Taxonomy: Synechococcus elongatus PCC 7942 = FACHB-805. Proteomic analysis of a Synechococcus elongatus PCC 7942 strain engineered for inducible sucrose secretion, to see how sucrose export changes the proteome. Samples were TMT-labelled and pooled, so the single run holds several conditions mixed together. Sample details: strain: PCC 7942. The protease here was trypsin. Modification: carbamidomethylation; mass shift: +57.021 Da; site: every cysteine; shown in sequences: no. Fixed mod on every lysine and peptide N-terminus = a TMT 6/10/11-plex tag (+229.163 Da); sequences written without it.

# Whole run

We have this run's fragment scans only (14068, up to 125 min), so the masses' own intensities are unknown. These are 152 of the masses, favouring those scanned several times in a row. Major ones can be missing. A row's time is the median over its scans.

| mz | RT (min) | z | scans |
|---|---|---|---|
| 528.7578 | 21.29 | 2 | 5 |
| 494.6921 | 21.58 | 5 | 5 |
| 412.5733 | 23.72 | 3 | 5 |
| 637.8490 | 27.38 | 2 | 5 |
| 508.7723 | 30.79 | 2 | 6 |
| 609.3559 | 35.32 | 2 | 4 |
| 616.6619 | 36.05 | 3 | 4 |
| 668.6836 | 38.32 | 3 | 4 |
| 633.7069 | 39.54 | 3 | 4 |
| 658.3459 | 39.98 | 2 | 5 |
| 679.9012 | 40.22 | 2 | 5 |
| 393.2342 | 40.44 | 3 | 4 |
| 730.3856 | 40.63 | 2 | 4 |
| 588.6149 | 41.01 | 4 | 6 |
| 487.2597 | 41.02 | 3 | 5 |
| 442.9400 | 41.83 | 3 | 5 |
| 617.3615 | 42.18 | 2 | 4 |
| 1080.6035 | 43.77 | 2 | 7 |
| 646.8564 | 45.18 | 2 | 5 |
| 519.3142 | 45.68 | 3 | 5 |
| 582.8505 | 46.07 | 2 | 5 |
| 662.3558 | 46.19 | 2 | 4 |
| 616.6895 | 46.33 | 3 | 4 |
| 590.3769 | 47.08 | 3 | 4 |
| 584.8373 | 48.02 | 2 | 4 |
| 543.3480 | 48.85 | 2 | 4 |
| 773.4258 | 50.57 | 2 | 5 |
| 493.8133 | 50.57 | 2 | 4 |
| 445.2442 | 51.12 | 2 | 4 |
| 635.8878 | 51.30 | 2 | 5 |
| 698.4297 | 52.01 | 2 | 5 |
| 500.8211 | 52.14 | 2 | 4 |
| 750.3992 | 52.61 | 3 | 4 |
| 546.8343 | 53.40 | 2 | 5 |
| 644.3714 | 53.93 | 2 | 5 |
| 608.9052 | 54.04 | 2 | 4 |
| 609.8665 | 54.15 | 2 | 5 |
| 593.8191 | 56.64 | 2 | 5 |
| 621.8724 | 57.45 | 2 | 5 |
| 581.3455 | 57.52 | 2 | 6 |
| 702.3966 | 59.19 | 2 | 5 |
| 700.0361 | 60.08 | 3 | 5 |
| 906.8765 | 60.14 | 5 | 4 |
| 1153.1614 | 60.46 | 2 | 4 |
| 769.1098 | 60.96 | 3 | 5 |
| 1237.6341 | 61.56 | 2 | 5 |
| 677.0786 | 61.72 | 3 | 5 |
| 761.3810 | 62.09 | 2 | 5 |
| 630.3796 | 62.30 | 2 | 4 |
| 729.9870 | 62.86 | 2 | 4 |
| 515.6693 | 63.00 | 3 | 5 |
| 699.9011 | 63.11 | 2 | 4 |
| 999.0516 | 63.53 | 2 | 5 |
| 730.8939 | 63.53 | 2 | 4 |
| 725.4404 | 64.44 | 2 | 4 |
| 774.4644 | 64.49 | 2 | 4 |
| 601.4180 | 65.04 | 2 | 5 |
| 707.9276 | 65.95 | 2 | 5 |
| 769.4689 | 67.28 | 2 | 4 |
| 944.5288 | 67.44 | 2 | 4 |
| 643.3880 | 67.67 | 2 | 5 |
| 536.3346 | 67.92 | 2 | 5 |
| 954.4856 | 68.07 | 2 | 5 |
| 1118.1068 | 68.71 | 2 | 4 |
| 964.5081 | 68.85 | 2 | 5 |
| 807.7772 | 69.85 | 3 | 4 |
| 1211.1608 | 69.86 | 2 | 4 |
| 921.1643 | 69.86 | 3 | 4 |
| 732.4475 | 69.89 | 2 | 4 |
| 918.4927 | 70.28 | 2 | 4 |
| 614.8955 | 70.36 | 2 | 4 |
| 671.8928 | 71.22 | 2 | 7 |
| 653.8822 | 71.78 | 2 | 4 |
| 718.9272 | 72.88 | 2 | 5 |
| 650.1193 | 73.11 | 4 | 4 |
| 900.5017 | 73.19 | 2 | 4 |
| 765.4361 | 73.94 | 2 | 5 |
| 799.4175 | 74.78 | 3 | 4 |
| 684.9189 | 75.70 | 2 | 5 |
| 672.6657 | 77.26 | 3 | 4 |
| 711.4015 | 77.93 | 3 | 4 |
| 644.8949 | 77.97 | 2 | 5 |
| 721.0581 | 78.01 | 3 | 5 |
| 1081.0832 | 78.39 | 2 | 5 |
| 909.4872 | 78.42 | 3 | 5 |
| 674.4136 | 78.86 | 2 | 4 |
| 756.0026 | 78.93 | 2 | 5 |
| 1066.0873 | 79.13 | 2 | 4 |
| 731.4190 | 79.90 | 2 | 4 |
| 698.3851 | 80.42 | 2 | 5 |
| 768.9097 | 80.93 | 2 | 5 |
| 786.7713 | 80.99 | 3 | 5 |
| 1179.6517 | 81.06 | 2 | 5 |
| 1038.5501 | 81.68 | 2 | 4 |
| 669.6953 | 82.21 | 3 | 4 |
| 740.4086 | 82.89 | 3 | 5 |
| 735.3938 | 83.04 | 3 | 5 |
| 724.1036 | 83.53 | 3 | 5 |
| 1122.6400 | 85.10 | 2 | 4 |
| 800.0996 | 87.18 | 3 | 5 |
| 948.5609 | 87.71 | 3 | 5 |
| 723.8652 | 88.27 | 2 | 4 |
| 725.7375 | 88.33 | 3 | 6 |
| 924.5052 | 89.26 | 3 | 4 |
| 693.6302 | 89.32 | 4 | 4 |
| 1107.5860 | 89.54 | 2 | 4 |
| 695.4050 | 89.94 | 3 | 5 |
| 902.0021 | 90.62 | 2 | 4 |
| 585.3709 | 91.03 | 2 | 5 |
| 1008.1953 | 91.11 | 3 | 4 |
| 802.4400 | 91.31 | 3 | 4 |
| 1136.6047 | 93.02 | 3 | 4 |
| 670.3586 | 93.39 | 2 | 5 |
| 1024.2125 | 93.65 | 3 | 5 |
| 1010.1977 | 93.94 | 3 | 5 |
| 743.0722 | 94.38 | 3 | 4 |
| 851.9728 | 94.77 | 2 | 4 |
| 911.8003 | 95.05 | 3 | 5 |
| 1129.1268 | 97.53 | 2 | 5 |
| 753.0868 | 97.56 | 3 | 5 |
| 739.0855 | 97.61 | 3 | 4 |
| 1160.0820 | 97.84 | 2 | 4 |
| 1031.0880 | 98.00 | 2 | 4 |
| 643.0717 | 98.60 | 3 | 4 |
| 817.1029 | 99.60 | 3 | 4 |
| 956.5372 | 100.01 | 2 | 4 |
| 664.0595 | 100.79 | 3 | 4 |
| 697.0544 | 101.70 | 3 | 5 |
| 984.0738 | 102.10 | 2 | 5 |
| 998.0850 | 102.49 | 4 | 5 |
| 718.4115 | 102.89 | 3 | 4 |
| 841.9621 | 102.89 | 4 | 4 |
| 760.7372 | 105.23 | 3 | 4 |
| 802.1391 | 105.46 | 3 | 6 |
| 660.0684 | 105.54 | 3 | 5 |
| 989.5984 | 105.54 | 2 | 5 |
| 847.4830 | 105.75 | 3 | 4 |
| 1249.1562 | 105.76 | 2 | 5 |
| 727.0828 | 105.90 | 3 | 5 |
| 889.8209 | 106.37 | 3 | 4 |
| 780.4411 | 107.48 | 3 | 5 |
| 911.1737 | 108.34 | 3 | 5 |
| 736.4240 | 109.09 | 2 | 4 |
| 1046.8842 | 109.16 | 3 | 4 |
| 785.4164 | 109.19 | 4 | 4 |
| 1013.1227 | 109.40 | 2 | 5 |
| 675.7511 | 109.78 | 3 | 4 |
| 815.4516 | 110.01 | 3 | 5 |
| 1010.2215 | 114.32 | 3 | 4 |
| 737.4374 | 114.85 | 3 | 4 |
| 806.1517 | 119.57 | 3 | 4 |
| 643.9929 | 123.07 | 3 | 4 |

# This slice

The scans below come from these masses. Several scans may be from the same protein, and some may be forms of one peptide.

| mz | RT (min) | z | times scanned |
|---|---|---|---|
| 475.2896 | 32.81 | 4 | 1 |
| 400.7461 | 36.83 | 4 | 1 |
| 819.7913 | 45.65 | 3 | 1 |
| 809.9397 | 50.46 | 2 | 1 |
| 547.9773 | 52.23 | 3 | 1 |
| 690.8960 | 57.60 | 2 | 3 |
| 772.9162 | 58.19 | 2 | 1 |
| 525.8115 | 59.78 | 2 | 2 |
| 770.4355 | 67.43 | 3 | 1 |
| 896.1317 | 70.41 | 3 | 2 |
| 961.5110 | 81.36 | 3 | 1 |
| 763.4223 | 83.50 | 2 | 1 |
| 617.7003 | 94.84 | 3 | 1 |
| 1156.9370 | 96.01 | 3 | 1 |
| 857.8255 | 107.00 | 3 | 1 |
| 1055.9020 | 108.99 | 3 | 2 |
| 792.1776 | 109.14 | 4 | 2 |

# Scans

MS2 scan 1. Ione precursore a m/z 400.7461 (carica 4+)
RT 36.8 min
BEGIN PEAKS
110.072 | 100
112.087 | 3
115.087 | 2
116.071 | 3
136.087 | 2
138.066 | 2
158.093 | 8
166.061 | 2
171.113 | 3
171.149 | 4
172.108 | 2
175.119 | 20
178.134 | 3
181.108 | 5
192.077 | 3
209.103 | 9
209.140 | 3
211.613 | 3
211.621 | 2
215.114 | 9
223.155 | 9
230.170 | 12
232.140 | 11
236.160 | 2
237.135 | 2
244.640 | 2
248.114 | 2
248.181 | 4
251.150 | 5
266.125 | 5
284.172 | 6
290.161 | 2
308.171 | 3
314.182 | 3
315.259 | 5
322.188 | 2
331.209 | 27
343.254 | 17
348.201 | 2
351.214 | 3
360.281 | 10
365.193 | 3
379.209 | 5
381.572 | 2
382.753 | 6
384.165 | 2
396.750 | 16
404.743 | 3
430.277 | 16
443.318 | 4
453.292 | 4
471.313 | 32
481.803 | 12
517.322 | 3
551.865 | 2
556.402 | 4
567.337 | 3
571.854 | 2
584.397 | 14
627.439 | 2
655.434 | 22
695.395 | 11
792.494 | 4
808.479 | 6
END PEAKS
Putative IDs:
- LQLAHLGAHVVGR (very high, 99%)
Annotated peaks:
175.119,y1 +R
232.140,y2 +G
331.209,y3 +V
430.277,y4 +V
567.337,y5 +H
284.172,y5++
695.395,y7 +GA
348.201,y7++
808.479,y8 +L
404.743,y8++
343.254,b1 +L
471.313,b2 +Q
584.397,b3 +L
655.434,b4 +A
792.494,b5 +H
396.750,b5++
453.292,b6++ +L
481.803,b7++ +G
517.322,b8++ +A
158.093,y1-NH3
215.114,y2-NH3
314.182,y3-NH3
315.259,a1
443.318,a2
556.402,a3
627.439,a4
171.113,int. LG
181.108,int. AH-CO
209.103,int. AH
209.140,int. HV-CO
223.155,int. HL-CO
237.135,int. HV
251.150,int. HL
266.125,int. GAH
308.171,int. HLG
322.188,int. LAH
365.193,int. GAHV
379.209,int. AHLG
110.072,H immonium
112.087,R-NH3 immonium
230.170,whole tag

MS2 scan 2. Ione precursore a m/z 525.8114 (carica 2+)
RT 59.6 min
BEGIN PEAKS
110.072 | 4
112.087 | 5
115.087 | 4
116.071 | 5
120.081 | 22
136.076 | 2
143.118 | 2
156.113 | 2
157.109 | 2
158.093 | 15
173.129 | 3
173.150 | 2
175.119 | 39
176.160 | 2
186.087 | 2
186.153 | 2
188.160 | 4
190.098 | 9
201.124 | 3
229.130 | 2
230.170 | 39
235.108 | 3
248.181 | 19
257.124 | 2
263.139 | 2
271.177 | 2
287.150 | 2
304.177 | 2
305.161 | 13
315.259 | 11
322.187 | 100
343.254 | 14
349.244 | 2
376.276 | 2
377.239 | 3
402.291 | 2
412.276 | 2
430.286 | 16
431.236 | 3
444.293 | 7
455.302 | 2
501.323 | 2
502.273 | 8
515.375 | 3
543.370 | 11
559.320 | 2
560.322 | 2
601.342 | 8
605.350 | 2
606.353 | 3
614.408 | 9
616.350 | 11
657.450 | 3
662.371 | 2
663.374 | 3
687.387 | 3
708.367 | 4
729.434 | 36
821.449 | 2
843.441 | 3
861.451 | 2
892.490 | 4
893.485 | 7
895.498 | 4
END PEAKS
Putative IDs:
- LSLADFR (very high, 99%)
Annotated peaks:
175.119,y1 +R
322.187,y2 +F
708.367,y6
343.254,b1 +L
430.286,b2 +S
543.370,b3 +L
614.408,b4 +A
729.434,b5 +D
157.109,y1-H2O
158.093,y1-NH3
304.177,y2-H2O
305.161,y2-NH3
412.276,b2-H2O
315.259,a1
402.291,a2
515.375,a3
173.129,int. SL-CO
201.124,int. SL
112.087,R-NH3 immonium
120.081,F immonium
230.170,whole tag

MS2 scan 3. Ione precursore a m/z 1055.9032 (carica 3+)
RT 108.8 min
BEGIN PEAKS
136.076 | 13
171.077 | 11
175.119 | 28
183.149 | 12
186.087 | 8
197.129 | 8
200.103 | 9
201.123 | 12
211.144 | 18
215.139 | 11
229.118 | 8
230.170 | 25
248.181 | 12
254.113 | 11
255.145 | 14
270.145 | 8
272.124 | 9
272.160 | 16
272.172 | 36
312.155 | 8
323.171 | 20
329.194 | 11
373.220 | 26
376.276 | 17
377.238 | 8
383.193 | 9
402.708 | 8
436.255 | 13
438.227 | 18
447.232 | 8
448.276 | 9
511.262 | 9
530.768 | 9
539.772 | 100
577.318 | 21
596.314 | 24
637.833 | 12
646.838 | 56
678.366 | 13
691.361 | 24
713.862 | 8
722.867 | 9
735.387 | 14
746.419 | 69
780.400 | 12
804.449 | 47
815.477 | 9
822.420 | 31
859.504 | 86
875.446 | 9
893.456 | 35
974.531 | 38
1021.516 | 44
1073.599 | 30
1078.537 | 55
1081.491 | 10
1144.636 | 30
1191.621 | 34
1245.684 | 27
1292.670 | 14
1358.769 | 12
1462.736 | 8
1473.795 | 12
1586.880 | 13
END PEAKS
Putative IDs:
- FAETGSAQGLTSTVLDLTAVDLPLYTPR (very high, 99%)
Annotated peaks:
175.119,y1 +R
272.172,y2 +P
373.220,y3 +T
746.419,y6 +PLY
859.504,y7 +L
974.531,y8 +D
1073.599,y9 +V
1144.636,y10 +A
1245.684,y11 +T
1358.769,y12 +L
1473.795,y13 +D
1586.880,y14 +L
377.238,b1 +F
448.276,b2 +A
577.318,b3 +E
678.366,b4 +T
735.387,b5 +G
822.420,b6 +S
893.456,b7 +A
1021.516,b8 +Q
1078.537,b9 +G
1191.621,b10 +L
1292.670,b11 +T
255.145,y2-NH3
875.446,b7-H2O
1462.736,b13-H2O
183.149,int. LP-CO
186.087,int. QG
197.129,int. LT-H2O
200.103,int. AQ
201.123,int. TV
211.144,int. LP
215.139,int. LT
229.118,int. LD
272.160,int. GLT
136.076,Y immonium
230.170,whole tag

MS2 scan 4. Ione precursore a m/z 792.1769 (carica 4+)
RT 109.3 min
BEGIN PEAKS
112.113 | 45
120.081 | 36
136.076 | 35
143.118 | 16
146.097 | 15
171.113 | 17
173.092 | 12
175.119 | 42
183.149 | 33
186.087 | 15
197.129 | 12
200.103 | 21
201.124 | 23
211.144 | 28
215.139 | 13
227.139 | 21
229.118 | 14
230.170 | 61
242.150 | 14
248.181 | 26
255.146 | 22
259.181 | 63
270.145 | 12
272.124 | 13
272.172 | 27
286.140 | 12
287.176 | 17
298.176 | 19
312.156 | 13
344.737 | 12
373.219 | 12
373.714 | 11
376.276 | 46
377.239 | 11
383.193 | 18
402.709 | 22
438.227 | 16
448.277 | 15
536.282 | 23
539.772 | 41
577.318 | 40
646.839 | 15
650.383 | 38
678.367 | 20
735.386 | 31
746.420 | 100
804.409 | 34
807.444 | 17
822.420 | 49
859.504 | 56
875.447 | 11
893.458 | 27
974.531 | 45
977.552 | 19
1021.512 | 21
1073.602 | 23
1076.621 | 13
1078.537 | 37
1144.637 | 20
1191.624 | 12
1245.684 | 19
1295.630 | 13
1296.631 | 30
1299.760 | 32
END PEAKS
Same neutral mass as scan 3, at another charge. Shared peaks include scan 3's y2, y3, y6, y7, y8, y9, y10 and y11.
Putative IDs:
- FAETGSAQGLTSTVLDLTAVDLPLYTPR (very high, 99%)
Annotated peaks:
175.119,y1 +R
272.172,y2 +P
373.219,y3 +T
536.282,y4 +Y
746.420,y6 +PL
373.714,y6++
859.504,y7 +L
974.531,y8 +D
1073.602,y9 +V
1144.637,y10 +A
1245.684,y11 +T
377.239,b1 +F
448.277,b2 +A
577.318,b3 +E
678.367,b4 +T
735.386,b5 +G
822.420,b6 +S
893.458,b7 +A
1021.512,b8 +Q
1078.537,b9 +G
1191.624,b10 +L
255.146,y2-NH3
804.409,b6-H2O
875.447,b7-H2O
143.118,int. GL-CO
171.113,int. GL
173.092,int. TA
183.149,int. LP-CO
186.087,int. QG
197.129,int. LT-H2O
200.103,int. AQ
201.124,int. TV
211.144,int. LP
215.139,int. LT
229.118,int. LD
286.140,int. AVD
120.081,F immonium
136.076,Y immonium
230.170,whole tag

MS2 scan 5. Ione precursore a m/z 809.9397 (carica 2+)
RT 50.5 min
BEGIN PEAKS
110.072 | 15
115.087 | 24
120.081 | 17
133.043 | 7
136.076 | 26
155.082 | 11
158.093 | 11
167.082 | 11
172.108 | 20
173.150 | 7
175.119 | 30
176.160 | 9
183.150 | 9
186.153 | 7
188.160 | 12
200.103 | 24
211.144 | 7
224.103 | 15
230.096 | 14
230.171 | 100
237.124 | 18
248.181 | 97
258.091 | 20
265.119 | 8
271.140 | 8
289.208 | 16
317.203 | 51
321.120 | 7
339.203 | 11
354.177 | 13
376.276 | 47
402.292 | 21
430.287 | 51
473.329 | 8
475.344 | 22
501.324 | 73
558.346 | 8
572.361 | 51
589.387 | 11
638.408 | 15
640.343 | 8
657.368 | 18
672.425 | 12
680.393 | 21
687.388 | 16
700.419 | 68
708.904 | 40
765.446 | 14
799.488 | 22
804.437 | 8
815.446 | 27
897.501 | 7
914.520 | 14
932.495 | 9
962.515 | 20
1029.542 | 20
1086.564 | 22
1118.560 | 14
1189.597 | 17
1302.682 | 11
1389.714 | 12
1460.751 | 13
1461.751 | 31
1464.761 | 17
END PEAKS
Putative IDs:
- SLAGEQFPLQSGR (very high, 99%)
Annotated peaks:
175.119,y1 +R
657.368,y6
804.437,y7 +F
932.495,y8 +Q
1118.560,y10 +GE
1189.597,y11 +A
1302.682,y12 +L
317.203,b1 +S
430.287,b2 +L
501.324,b3 +A
558.346,b4 +G
687.388,b5 +E
815.446,b6 +Q
962.515,b7 +F
158.093,y1-NH3
640.343,y6-NH3
289.208,a1
402.292,a2
473.329,a3
339.203,int. PLQ
120.081,F immonium
230.171,whole tag

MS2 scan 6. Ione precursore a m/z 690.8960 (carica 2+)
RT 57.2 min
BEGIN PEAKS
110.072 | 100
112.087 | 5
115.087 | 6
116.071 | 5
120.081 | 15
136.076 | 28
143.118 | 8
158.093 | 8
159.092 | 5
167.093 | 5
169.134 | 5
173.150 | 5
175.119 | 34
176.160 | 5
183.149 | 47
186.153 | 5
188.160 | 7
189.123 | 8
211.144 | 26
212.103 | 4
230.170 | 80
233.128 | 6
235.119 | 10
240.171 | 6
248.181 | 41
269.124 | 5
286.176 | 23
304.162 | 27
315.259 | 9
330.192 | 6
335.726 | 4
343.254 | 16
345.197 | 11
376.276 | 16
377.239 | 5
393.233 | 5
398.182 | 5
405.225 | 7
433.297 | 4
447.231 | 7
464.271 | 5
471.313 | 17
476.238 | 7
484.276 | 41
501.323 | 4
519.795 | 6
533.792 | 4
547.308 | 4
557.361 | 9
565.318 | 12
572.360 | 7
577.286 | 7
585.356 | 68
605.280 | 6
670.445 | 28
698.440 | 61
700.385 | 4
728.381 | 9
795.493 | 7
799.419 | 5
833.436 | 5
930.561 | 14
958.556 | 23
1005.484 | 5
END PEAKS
Putative IDs:
- LQNIPYHPLG (very high, 99%)
Annotated peaks:
189.123,y2 +LG
286.176,y3 +P
343.254,b1 +L
471.313,b2 +Q
585.356,b3 +N
698.440,b4 +I
795.493,b5 +P
958.556,b6 +Y
405.225,y4-H2O
447.231,y8-NH3++
315.259,a1
557.361,a3
670.445,a4
930.561,a6
398.182,int. PYH
110.072,H immonium
136.076,Y immonium
230.170,whole tag

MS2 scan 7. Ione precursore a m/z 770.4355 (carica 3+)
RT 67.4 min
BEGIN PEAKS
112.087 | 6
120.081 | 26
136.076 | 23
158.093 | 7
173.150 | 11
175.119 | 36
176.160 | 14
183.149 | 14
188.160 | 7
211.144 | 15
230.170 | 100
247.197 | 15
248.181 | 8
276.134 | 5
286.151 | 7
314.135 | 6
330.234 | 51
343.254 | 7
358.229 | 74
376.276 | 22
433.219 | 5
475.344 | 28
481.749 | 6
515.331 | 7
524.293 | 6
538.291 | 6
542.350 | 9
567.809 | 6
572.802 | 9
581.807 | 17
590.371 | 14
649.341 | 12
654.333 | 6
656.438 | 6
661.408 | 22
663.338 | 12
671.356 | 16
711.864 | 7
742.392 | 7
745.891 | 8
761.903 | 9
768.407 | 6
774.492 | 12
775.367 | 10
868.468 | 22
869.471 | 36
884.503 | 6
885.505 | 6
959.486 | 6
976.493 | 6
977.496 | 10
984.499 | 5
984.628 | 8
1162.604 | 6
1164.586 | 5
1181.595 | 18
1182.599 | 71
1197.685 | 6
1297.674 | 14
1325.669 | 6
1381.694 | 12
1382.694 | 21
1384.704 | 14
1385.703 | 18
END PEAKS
Putative IDs:
- FRENEGLSYPLLADVK (very high, 99%)
Annotated peaks:
376.276,y1 +K
475.344,y2 +V
590.371,y3 +D
661.408,y4 +A
774.492,y5 +L
984.628,y7 +PL
481.749,b6++
538.291,b7++ +L
1162.604,b8 +S
581.807,b8++
1325.669,b9 +Y
663.338,b9++
711.864,b10++ +P
768.407,b11++ +L
515.331,b2-H2O
572.802,b8-H2O++
654.333,b9-H2O++
1297.674,a9
112.087,R-NH3 immonium
120.081,F immonium
136.076,Y immonium
230.170,whole tag
Probably mixed in: QPTDAFSIFQR [z=2] - y1 175.119, b4 671.356, b5 742.392, y7 868.468, b7 976.493, y10 1181.595

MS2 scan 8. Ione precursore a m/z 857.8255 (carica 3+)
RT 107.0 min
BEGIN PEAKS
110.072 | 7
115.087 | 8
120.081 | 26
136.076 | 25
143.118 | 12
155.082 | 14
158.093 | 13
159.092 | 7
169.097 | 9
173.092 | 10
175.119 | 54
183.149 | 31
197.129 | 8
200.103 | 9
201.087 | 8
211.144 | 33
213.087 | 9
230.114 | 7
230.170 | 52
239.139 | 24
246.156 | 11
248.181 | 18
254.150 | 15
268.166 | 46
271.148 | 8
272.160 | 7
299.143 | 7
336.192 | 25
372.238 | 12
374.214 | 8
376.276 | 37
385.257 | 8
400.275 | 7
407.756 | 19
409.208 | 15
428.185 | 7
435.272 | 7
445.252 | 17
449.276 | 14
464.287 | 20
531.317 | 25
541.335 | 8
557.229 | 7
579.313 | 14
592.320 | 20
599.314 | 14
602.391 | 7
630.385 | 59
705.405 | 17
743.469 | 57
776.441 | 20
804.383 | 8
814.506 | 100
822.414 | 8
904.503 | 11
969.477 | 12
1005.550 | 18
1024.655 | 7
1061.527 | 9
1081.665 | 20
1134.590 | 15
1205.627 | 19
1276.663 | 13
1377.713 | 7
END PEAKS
Putative IDs:
- GLMVIAPLGLTAAETQALFAQAR (very high, 99%)
Annotated peaks:
175.119,y1 +R
246.156,y2 +A
374.214,y3 +Q
445.252,y4 +A
592.320,y5 +F
705.405,y6 +L
776.441,y7 +A
904.503,y8 +Q
1005.550,y9 +T
1134.590,y10 +E
1205.627,y11 +A
1276.663,y12 +A
1377.713,y13 +T
400.275,b2 +GL
531.317,b3 +M
630.385,b4 +V
743.469,b5 +I
814.506,b6 +A
1081.665,b9 +PLG
158.093,y1-NH3
602.391,a4
155.082,int. TA-H2O
169.097,int. AP
173.092,int. TA
183.149,int. PL-CO
200.103,int. QA
201.087,int. AE
211.144,int. PL
230.114,int. TQ
254.150,int. GLT-H2O
268.166,int. PLG
272.160,int. GLT
120.081,F immonium
230.170,whole tag

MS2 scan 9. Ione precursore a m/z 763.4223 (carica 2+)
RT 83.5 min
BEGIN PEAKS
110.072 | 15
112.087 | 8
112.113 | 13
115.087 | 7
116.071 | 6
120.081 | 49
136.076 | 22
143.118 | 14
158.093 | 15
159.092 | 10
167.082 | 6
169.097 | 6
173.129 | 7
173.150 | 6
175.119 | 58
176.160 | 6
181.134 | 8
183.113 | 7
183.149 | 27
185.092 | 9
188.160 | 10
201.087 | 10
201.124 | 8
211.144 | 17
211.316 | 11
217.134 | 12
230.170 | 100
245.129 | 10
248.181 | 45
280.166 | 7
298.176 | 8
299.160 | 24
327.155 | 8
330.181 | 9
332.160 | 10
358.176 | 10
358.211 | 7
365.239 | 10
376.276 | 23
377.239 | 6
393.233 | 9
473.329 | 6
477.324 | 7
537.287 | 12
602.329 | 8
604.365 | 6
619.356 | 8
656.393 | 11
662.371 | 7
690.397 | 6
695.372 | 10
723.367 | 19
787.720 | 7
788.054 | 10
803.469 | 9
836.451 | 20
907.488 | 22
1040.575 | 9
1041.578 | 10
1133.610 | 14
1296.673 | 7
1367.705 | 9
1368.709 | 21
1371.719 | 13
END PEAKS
Putative IDs:
- YGSWLAPFSLR (very high, 99%)
Annotated peaks:
175.119,y1 +R
619.356,y5
690.397,y6 +A
1133.610,y10
393.233,b1 +Y
537.287,b3 +GS
723.367,b4 +W
836.451,b5 +L
907.488,b6 +A
158.093,y1-NH3
358.211,y3-NH3
602.329,y5-NH3
365.239,a1
695.372,a4
332.160,int. PFS
112.087,R-NH3 immonium
120.081,F immonium
136.076,Y immonium
159.092,W immonium
230.170,whole tag

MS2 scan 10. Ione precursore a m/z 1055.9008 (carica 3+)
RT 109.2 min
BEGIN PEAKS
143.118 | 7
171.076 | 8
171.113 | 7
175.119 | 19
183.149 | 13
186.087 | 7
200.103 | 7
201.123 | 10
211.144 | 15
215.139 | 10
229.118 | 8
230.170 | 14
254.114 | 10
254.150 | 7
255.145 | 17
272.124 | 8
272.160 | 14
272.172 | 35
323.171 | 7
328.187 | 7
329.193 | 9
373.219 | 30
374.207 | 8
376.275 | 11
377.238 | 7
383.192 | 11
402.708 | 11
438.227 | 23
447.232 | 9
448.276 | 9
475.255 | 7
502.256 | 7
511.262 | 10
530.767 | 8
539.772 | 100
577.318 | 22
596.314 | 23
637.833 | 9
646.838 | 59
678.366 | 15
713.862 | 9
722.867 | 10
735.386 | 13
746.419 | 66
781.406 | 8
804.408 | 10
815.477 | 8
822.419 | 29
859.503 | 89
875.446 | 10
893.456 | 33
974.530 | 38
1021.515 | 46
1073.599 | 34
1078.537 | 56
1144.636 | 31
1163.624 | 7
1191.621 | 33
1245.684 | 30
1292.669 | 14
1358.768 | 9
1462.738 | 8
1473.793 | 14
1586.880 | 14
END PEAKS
The same neutral mass as scan 4, at another charge and at about the same time. Shared peaks include that scan's y2, y3, y6, y7, y8, y9, y10 and y11.
Putative IDs:
- FAETGSAQGLTSTVLDLTAVDLPLYTPR (very high, 99%)
Annotated peaks:
175.119,y1 +R
272.172,y2 +P
373.219,y3 +T
746.419,y6 +PLY
859.503,y7 +L
974.530,y8 +D
1073.599,y9 +V
1144.636,y10 +A
1245.684,y11 +T
1358.768,y12 +L
1473.793,y13 +D
1586.880,y14 +L
377.238,b1 +F
448.276,b2 +A
577.318,b3 +E
678.366,b4 +T
735.386,b5 +G
822.419,b6 +S
893.456,b7 +A
1021.515,b8 +Q
1078.537,b9 +G
1191.621,b10 +L
1292.669,b11 +T
255.145,y2-NH3
804.408,b6-H2O
875.446,b7-H2O
1462.738,b13-H2O
1163.624,a10
143.118,int. GL-CO
171.113,int. GL
183.149,int. LP-CO
186.087,int. QG
200.103,int. AQ
201.123,int. TV
211.144,int. LP
215.139,int. LT
229.118,int. LD
254.150,int. GLT-H2O
272.160,int. GLT
328.187,int. VLD
374.207,int. PLY
475.255,int. PLYT
230.170,whole tag

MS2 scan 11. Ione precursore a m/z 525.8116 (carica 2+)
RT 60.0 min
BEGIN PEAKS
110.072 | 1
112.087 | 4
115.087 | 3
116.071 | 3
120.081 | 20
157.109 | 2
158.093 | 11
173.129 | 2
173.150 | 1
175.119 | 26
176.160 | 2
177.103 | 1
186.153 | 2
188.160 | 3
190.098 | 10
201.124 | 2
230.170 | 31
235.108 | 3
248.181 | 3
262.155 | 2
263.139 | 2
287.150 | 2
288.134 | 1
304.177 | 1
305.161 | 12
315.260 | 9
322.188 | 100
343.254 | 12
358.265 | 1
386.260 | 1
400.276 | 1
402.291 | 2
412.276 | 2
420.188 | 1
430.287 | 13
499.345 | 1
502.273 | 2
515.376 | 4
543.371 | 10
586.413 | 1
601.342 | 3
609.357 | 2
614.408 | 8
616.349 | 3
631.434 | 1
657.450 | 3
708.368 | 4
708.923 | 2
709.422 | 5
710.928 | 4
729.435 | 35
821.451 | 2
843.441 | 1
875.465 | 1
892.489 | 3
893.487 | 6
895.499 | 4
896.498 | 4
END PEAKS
The same precursor as scan 2 and at about the same time. The peaks in common include that scan's b1, b2, b3, b4, b5, y1, y2 and y6.
Putative IDs:
- LSLADFR (very high, 99%)
Annotated peaks:
175.119,y1 +R
322.188,y2 +F
708.368,y6
343.254,b1 +L
430.287,b2 +S
543.371,b3 +L
614.408,b4 +A
729.435,b5 +D
157.109,y1-H2O
158.093,y1-NH3
304.177,y2-H2O
305.161,y2-NH3
420.188,y3-NH3
412.276,b2-H2O
315.260,a1
402.291,a2
515.376,a3
586.413,a4
173.129,int. SL-CO
201.124,int. SL
112.087,R-NH3 immonium
120.081,F immonium
230.170,whole tag

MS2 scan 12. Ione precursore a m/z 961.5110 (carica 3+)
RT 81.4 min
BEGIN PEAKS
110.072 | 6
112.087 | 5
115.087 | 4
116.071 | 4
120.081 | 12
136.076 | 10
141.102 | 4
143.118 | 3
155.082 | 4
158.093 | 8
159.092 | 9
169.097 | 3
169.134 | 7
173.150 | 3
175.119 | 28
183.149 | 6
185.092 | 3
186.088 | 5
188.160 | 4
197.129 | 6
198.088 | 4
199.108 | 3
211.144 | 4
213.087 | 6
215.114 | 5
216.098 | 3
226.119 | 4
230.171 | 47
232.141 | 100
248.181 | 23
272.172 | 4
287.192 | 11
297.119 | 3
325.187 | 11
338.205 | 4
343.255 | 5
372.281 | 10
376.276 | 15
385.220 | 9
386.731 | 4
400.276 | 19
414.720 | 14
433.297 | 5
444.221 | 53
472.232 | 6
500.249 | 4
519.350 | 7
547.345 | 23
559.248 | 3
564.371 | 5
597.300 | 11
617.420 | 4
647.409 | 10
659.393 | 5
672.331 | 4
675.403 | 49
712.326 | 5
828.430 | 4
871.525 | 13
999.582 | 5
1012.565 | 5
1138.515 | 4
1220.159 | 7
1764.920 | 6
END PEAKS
Putative IDs:
- GLFQPVQSSVLTAGLPDDLRDPDGR (very high, 99%)
Annotated peaks:
175.119,y1 +R
232.141,y2 +G
444.221,y4 +PD
559.248,y5 +D
828.430,y7 +LR
414.720,y7++
472.232,y8++ +D
287.192,b1 +G
400.276,b2 +L
547.345,b3 +F
675.403,b4 +Q
871.525,b6 +PV
999.582,b7 +Q
1220.159,b21++
158.093,y1-NH3
215.114,y2-NH3
1138.515,y10-NH3
372.281,a2
519.350,a3
647.409,a4
169.134,int. PV-CO
183.149,int. LP-CO
185.092,int. PD-CO
197.129,int. PV
198.088,int. QS-H2O
211.144,int. LP
213.087,int. PD
216.098,int. QS
226.119,int. QP
325.187,int. QPV
385.220,int. DLR
500.249,int. DDLR
597.300,int. PDDLR
712.326,int. PDDLRD
112.087,R-NH3 immonium
120.081,F immonium
230.171,whole tag

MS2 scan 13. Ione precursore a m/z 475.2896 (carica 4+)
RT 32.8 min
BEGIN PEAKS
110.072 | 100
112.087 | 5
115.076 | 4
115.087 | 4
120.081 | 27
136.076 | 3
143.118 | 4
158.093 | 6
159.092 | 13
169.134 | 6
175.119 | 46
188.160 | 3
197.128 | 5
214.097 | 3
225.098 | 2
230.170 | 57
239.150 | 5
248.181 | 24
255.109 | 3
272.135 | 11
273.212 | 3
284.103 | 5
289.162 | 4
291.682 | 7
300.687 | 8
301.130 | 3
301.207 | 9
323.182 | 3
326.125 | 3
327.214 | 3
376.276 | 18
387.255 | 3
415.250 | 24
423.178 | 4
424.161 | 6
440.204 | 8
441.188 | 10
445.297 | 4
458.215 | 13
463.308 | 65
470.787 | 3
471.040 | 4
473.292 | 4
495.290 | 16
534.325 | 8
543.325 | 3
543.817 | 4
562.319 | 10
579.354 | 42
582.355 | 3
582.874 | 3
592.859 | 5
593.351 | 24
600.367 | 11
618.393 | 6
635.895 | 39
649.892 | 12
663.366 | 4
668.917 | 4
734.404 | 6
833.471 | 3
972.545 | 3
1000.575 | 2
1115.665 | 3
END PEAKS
Putative IDs:
- ANFTAVRPVIHSK (very high, 99%)
Annotated peaks:
376.276,y1 +K
463.308,y2 +S
600.367,y3 +H
300.687,y3++
582.874,y8++
618.393,y9++ +A
668.917,y10++ +T
301.207,b1 +A
415.250,b2 +N
562.319,b3 +F
663.366,b4 +T
734.404,b5 +A
833.471,b6 +V
495.290,b7++ +R
543.817,b8++ +P
593.351,b9++ +V
649.892,b10++ +I
445.297,y2-H2O
582.355,y3-H2O
291.682,y3-H2O++
972.545,b7-NH3
273.212,a1
387.255,a2
534.325,a3
470.787,precursor-H2O++++
169.134,int. PV-CO
197.128,int. PV
225.098,int. HS
327.214,int. AVR
110.072,H immonium
112.087,R-NH3 immonium
120.081,F immonium
230.170,whole tag
471.040,precursor-H2O++++ isotope

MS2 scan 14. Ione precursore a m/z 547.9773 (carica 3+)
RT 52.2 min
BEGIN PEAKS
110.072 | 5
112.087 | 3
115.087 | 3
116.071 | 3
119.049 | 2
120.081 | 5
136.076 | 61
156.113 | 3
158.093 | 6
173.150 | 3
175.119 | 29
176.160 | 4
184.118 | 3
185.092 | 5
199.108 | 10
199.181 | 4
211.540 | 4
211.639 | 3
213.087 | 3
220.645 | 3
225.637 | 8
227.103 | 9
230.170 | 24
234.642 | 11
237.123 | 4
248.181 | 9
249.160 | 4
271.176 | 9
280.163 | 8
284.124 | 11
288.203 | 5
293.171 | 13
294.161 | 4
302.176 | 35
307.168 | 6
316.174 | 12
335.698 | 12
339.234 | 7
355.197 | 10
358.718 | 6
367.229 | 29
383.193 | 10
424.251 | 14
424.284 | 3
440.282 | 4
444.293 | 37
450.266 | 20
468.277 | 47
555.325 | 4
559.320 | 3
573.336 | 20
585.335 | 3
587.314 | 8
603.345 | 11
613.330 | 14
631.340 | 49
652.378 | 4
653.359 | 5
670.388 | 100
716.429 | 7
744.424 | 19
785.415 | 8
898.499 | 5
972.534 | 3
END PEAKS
Putative IDs:
- HTYIIDPEGVLR (very high, 99%)
Annotated peaks:
175.119,y1 +R
288.203,y2 +L
444.293,y4 +GV
573.336,y5 +E
670.388,y6 +P
335.698,y6++
785.415,y7 +D
898.499,y8 +I
367.229,b1 +H
184.118,b1++
468.277,b2 +T
234.642,b2++
631.340,b3 +Y
316.174,b3++
744.424,b4 +I
972.534,b6 +ID
158.093,y1-NH3
271.176,y2-NH3
555.325,y5-H2O
652.378,y6-H2O
653.359,y6-NH3
450.266,b2-H2O
225.637,b2-H2O++
613.330,b3-H2O
307.168,b3-H2O++
339.234,a1
440.282,a2
603.345,a3
716.429,a4
185.092,int. DP-CO
199.108,int. PE-CO
213.087,int. DP
227.103,int. PE
284.124,int. PEG
383.193,int. PEGV
110.072,H immonium
112.087,R-NH3 immonium
136.076,Y immonium
230.170,whole tag

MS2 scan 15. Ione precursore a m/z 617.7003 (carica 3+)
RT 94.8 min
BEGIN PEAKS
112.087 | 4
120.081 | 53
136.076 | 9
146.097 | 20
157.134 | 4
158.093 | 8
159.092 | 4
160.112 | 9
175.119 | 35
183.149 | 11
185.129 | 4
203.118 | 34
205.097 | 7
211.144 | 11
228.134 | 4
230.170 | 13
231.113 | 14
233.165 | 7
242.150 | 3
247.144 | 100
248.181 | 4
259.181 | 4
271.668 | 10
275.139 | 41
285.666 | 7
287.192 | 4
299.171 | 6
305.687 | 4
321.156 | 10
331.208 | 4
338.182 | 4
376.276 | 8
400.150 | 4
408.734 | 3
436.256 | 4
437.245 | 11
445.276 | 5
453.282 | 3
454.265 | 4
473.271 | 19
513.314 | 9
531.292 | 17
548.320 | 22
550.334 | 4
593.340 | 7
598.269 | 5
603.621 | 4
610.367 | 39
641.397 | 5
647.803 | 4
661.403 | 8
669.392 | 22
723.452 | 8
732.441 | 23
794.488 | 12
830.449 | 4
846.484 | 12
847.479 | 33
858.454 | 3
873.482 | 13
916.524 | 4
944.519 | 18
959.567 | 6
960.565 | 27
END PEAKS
Putative IDs:
- GWPVFGAIALPPLQR (very high, 99%)
Annotated peaks:
175.119,y1 +R
513.314,y4 +PLQ
610.367,y5 +P
305.687,y5++
723.452,y6 +L
794.488,y7 +A
287.192,b1 +G
473.271,b2 +W
669.392,b4 +PV
873.482,b6 +FG
944.519,b7 +A
158.093,y1-NH3
593.340,y5-NH3
445.276,a2
641.397,a4
916.524,a7
242.150,int. GAI
436.256,int. PPLQ
112.087,R-NH3 immonium
120.081,F immonium
159.092,W immonium
230.170,whole tag

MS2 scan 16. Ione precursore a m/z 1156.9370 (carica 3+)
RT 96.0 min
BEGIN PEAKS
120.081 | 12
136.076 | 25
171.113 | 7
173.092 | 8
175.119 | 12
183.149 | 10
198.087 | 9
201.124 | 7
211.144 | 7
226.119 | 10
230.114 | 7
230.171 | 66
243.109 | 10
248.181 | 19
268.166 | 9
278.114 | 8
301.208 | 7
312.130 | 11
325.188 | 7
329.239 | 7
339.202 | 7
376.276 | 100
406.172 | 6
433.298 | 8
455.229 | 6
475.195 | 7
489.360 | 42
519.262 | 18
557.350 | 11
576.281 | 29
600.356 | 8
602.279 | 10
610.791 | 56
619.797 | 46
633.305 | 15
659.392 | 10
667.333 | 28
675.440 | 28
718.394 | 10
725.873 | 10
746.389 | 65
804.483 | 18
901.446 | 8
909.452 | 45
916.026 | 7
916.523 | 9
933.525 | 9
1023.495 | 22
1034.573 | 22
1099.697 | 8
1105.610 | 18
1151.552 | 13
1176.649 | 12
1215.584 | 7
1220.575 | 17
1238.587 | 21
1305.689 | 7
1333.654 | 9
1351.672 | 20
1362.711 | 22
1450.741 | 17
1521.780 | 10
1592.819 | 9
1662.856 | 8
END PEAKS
Putative IDs:
- SSDNIYNQSLVAATIATQGEAATEEWIK (very high, 99%)
Annotated peaks:
376.276,y1 +K
489.360,y2 +I
675.440,y3 +W
804.483,y4 +E
933.525,y5 +E
1034.573,y6 +T
1105.610,y7 +A
1176.649,y8 +A
1305.689,y9 +E
1362.711,y10 +G
1662.856,y13 +ATQ
519.262,b3 +SSD
633.305,b4 +N
746.389,b5 +I
909.452,b6 +Y
1023.495,b7 +N
1151.552,b8 +Q
1238.587,b9 +S
1351.672,b10 +L
1450.741,b11 +V
1521.780,b12 +A
1592.819,b13 +A
1220.575,b9-H2O
1333.654,b10-H2O
718.394,a5
171.113,int. VA
173.092,int. AT
201.124,int. SL
230.114,int. TQ
243.109,int. NQ
278.114,int. YN
406.172,int. YNQ
136.076,Y immonium
230.171,whole tag

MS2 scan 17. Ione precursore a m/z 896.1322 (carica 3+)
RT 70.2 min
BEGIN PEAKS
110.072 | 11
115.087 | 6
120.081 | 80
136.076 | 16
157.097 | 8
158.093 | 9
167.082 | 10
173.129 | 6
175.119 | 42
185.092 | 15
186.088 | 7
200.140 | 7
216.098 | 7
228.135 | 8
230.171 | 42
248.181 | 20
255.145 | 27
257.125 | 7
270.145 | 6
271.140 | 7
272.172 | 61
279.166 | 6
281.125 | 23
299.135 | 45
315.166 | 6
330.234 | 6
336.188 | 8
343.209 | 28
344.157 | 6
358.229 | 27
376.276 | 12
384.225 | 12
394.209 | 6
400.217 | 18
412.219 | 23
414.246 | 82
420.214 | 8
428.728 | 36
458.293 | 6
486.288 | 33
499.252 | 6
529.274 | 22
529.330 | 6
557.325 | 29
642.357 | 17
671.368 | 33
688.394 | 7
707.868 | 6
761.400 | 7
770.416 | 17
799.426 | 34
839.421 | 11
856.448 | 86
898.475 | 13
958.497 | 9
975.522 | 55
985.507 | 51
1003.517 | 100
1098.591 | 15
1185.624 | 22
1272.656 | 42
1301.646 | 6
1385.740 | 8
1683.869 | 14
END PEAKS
Putative IDs:
- QQANQGFPSNLSSLSQQLDAAPR (very high, 99%)
Annotated peaks:
175.119,y1 +R
272.172,y2 +P
343.209,y3 +A
414.246,y4 +A
529.274,y5 +D
642.357,y6 +L
770.416,y7 +Q
898.475,y8 +Q
985.507,y9 +S
1098.591,y10 +L
1185.624,y11 +S
1272.656,y12 +S
1385.740,y13 +L
1683.869,y16 +PSN
358.229,b1 +Q
486.288,b2 +Q
557.325,b3 +A
671.368,b4 +N
799.426,b5 +Q
856.448,b6 +G
1003.517,b7 +F
1301.646,b10 +PSN
158.093,y1-NH3
255.145,y2-NH3
839.421,b6-NH3
330.234,a1
458.293,a2
529.330,a3
975.522,a7
157.097,int. PS-CO
167.082,int. PS-H2O
185.092,int. PS
186.088,int. AN
200.140,int. NL-CO
216.098,int. SQ
228.135,int. NL
257.125,int. QQ
281.125,int. PSN-H2O
299.135,int. PSN
315.166,int. SNL
344.157,int. SQQ
412.219,int. PSNL
499.252,int. PSNLS
120.081,F immonium
230.171,whole tag

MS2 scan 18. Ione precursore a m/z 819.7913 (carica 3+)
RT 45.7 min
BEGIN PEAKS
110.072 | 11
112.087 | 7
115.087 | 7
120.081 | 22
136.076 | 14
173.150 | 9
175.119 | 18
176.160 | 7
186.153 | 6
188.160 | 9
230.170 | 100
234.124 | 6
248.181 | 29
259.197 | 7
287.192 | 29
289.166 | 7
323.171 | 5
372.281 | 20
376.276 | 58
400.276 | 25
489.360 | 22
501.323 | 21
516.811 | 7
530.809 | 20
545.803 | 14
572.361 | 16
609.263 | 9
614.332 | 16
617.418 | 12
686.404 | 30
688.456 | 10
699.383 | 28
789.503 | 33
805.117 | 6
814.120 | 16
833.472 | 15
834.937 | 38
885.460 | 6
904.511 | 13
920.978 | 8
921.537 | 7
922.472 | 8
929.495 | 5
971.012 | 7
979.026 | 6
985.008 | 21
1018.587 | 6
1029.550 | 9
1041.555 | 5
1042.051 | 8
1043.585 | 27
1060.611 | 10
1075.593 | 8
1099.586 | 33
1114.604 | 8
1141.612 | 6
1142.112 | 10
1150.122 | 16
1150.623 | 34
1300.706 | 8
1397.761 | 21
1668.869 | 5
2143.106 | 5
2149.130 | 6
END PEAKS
Putative IDs:
- GLTANFARPPQGNDTAQIK (very high, 99%)
Annotated peaks:
376.276,y1 +K
489.360,y2 +I
617.418,y3 +Q
688.456,y4 +A
789.503,y5 +T
1075.593,y8 +GND
1300.706,y10 +PQ
1397.761,y11 +P
699.383,y11++
979.026,y16++
1029.550,y17++ +T
287.192,b1 +G
400.276,b2 +L
501.323,b3 +T
572.361,b4 +A
686.404,b5 +N
833.472,b6 +F
904.511,b7 +A
1060.611,b8 +R
530.809,b8++
1668.869,b14
834.937,b14++
885.460,b15++ +T
920.978,b16++ +A
985.008,b17++ +Q
1041.555,b18++ +I
1043.585,b8-NH3
259.197,a1
372.281,a2
814.120,precursor-NH3+++
323.171,int. PPQ
609.263,int. PPQGND
112.087,R-NH3 immonium
120.081,F immonium
230.170,whole tag
1042.051,b18++ isotope

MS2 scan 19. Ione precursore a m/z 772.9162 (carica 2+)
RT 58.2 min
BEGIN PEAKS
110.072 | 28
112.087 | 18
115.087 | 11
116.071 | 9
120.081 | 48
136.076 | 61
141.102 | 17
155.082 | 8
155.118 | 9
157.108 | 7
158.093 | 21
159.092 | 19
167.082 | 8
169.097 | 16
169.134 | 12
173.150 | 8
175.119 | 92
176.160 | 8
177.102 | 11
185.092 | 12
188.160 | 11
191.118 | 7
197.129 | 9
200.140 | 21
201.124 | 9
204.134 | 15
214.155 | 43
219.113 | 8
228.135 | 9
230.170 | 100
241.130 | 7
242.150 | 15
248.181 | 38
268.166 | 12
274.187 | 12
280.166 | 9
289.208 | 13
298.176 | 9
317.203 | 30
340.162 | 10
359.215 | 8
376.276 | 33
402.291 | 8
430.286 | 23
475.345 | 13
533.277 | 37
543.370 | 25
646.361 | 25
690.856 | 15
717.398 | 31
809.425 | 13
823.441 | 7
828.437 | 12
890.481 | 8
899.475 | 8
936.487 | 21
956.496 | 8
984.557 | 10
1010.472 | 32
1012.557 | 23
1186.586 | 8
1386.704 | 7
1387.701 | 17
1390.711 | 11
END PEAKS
Putative IDs:
- STDLAPVAWAER (very high, 99%)
Annotated peaks:
175.119,y1 +R
828.437,y7
899.475,y8 +A
1012.557,y9 +L
317.203,b1 +S
533.277,b3 +TD
646.361,b4 +L
717.398,b5 +A
984.557,b8 +PVA
157.108,y1-H2O
158.093,y1-NH3
289.208,a1
268.166,int. APV
112.087,R-NH3 immonium
159.092,W immonium
230.170,whole tag

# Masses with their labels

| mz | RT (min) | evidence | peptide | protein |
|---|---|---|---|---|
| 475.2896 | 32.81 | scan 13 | ANFTAVRPVIHSK | thioredoxin-dependent peroxiredoxin (Q31QJ5) |
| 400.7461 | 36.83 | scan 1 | LQLAHLGAHVVGR | NADPH-dependent FMN reductase-like domain-containing protein (Q31NG4) |
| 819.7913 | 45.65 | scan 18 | GLTANFARPPQGNDTAQIK | Iron transport system substrate-binding protein (Q31ND0) |
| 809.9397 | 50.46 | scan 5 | SLAGEQFPLQSGR | Inositol monophosphate family protein (Q31MC6) |
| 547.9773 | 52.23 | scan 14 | HTYIIDPEGVLR | thioredoxin-dependent peroxiredoxin (Q31QJ5) |
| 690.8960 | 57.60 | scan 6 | LQNIPYHPLG | NADPH-dependent FMN reductase-like domain-containing protein (Q31NG4) |
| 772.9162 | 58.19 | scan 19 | STDLAPVAWAER | Inositol monophosphate family protein (Q31MC6) |
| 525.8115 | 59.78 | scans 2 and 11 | LSLADFR | thioredoxin-dependent peroxiredoxin (Q31QJ5) |
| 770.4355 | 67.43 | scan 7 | FRENEGLSYPLLADVK | thioredoxin-dependent peroxiredoxin (Q31QJ5) |
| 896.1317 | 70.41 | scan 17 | QQANQGFPSNLSSLSQQLDAAPR | NADPH-dependent FMN reductase-like domain-containing protein (Q31NG4) |
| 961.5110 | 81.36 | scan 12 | GLFQPVQSSVLTAGLPDDLRDPDGR | Iron transport system substrate-binding protein (Q31ND0) |
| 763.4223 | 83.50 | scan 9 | YGSWLAPFSLR | thioredoxin-dependent peroxiredoxin (Q31QJ5) |
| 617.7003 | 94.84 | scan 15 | GWPVFGAIALPPLQR | Inositol monophosphate family protein (Q31MC6) |
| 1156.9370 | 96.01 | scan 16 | SSDNIYNQSLVAATIATQGEAATEEWIK | Iron transport system substrate-binding protein (Q31ND0) |
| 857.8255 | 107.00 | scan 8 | GLMVIAPLGLTAAETQALFAQAR | Pyridoxal phosphate homeostasis protein (Q31LH9) |
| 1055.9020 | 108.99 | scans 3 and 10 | FAETGSAQGLTSTVLDLTAVDLPLYTPR | NADPH-dependent FMN reductase-like domain-containing protein (Q31NG4) |
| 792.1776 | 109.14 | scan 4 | FAETGSAQGLTSTVLDLTAVDLPLYTPR | NADPH-dependent FMN reductase-like domain-containing protein (Q31NG4) |

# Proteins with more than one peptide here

- Scans 1, 3, 4, 6, 10 and 17: 4 peptides of NADPH-dependent FMN reductase-like domain-containing protein (Synpcc7942_1375, Q31NG4). These scans cover residues 22-72, 130-142 and 164-173 of its 173 residues.
- Scans 2, 7, 9, 11, 13 and 14: 5 peptides of thioredoxin-dependent peroxiredoxin (Synpcc7942_0642, Q31QJ5). These scans cover residues 54-60, 112-127 and 134-169 of its 181 residues.
- Scans 5, 15 and 19: 3 peptides of Inositol monophosphate family protein (Synpcc7942_1763, Q31MC6). These scans cover residues 110-124, 133-144 and 230-242 of its 272 residues.
- Scans 12, 16 and 18: 3 peptides of Iron transport system substrate-binding protein (Synpcc7942_1409, Q31ND0). These scans cover residues 98-122 and 164-210 of its 340 residues.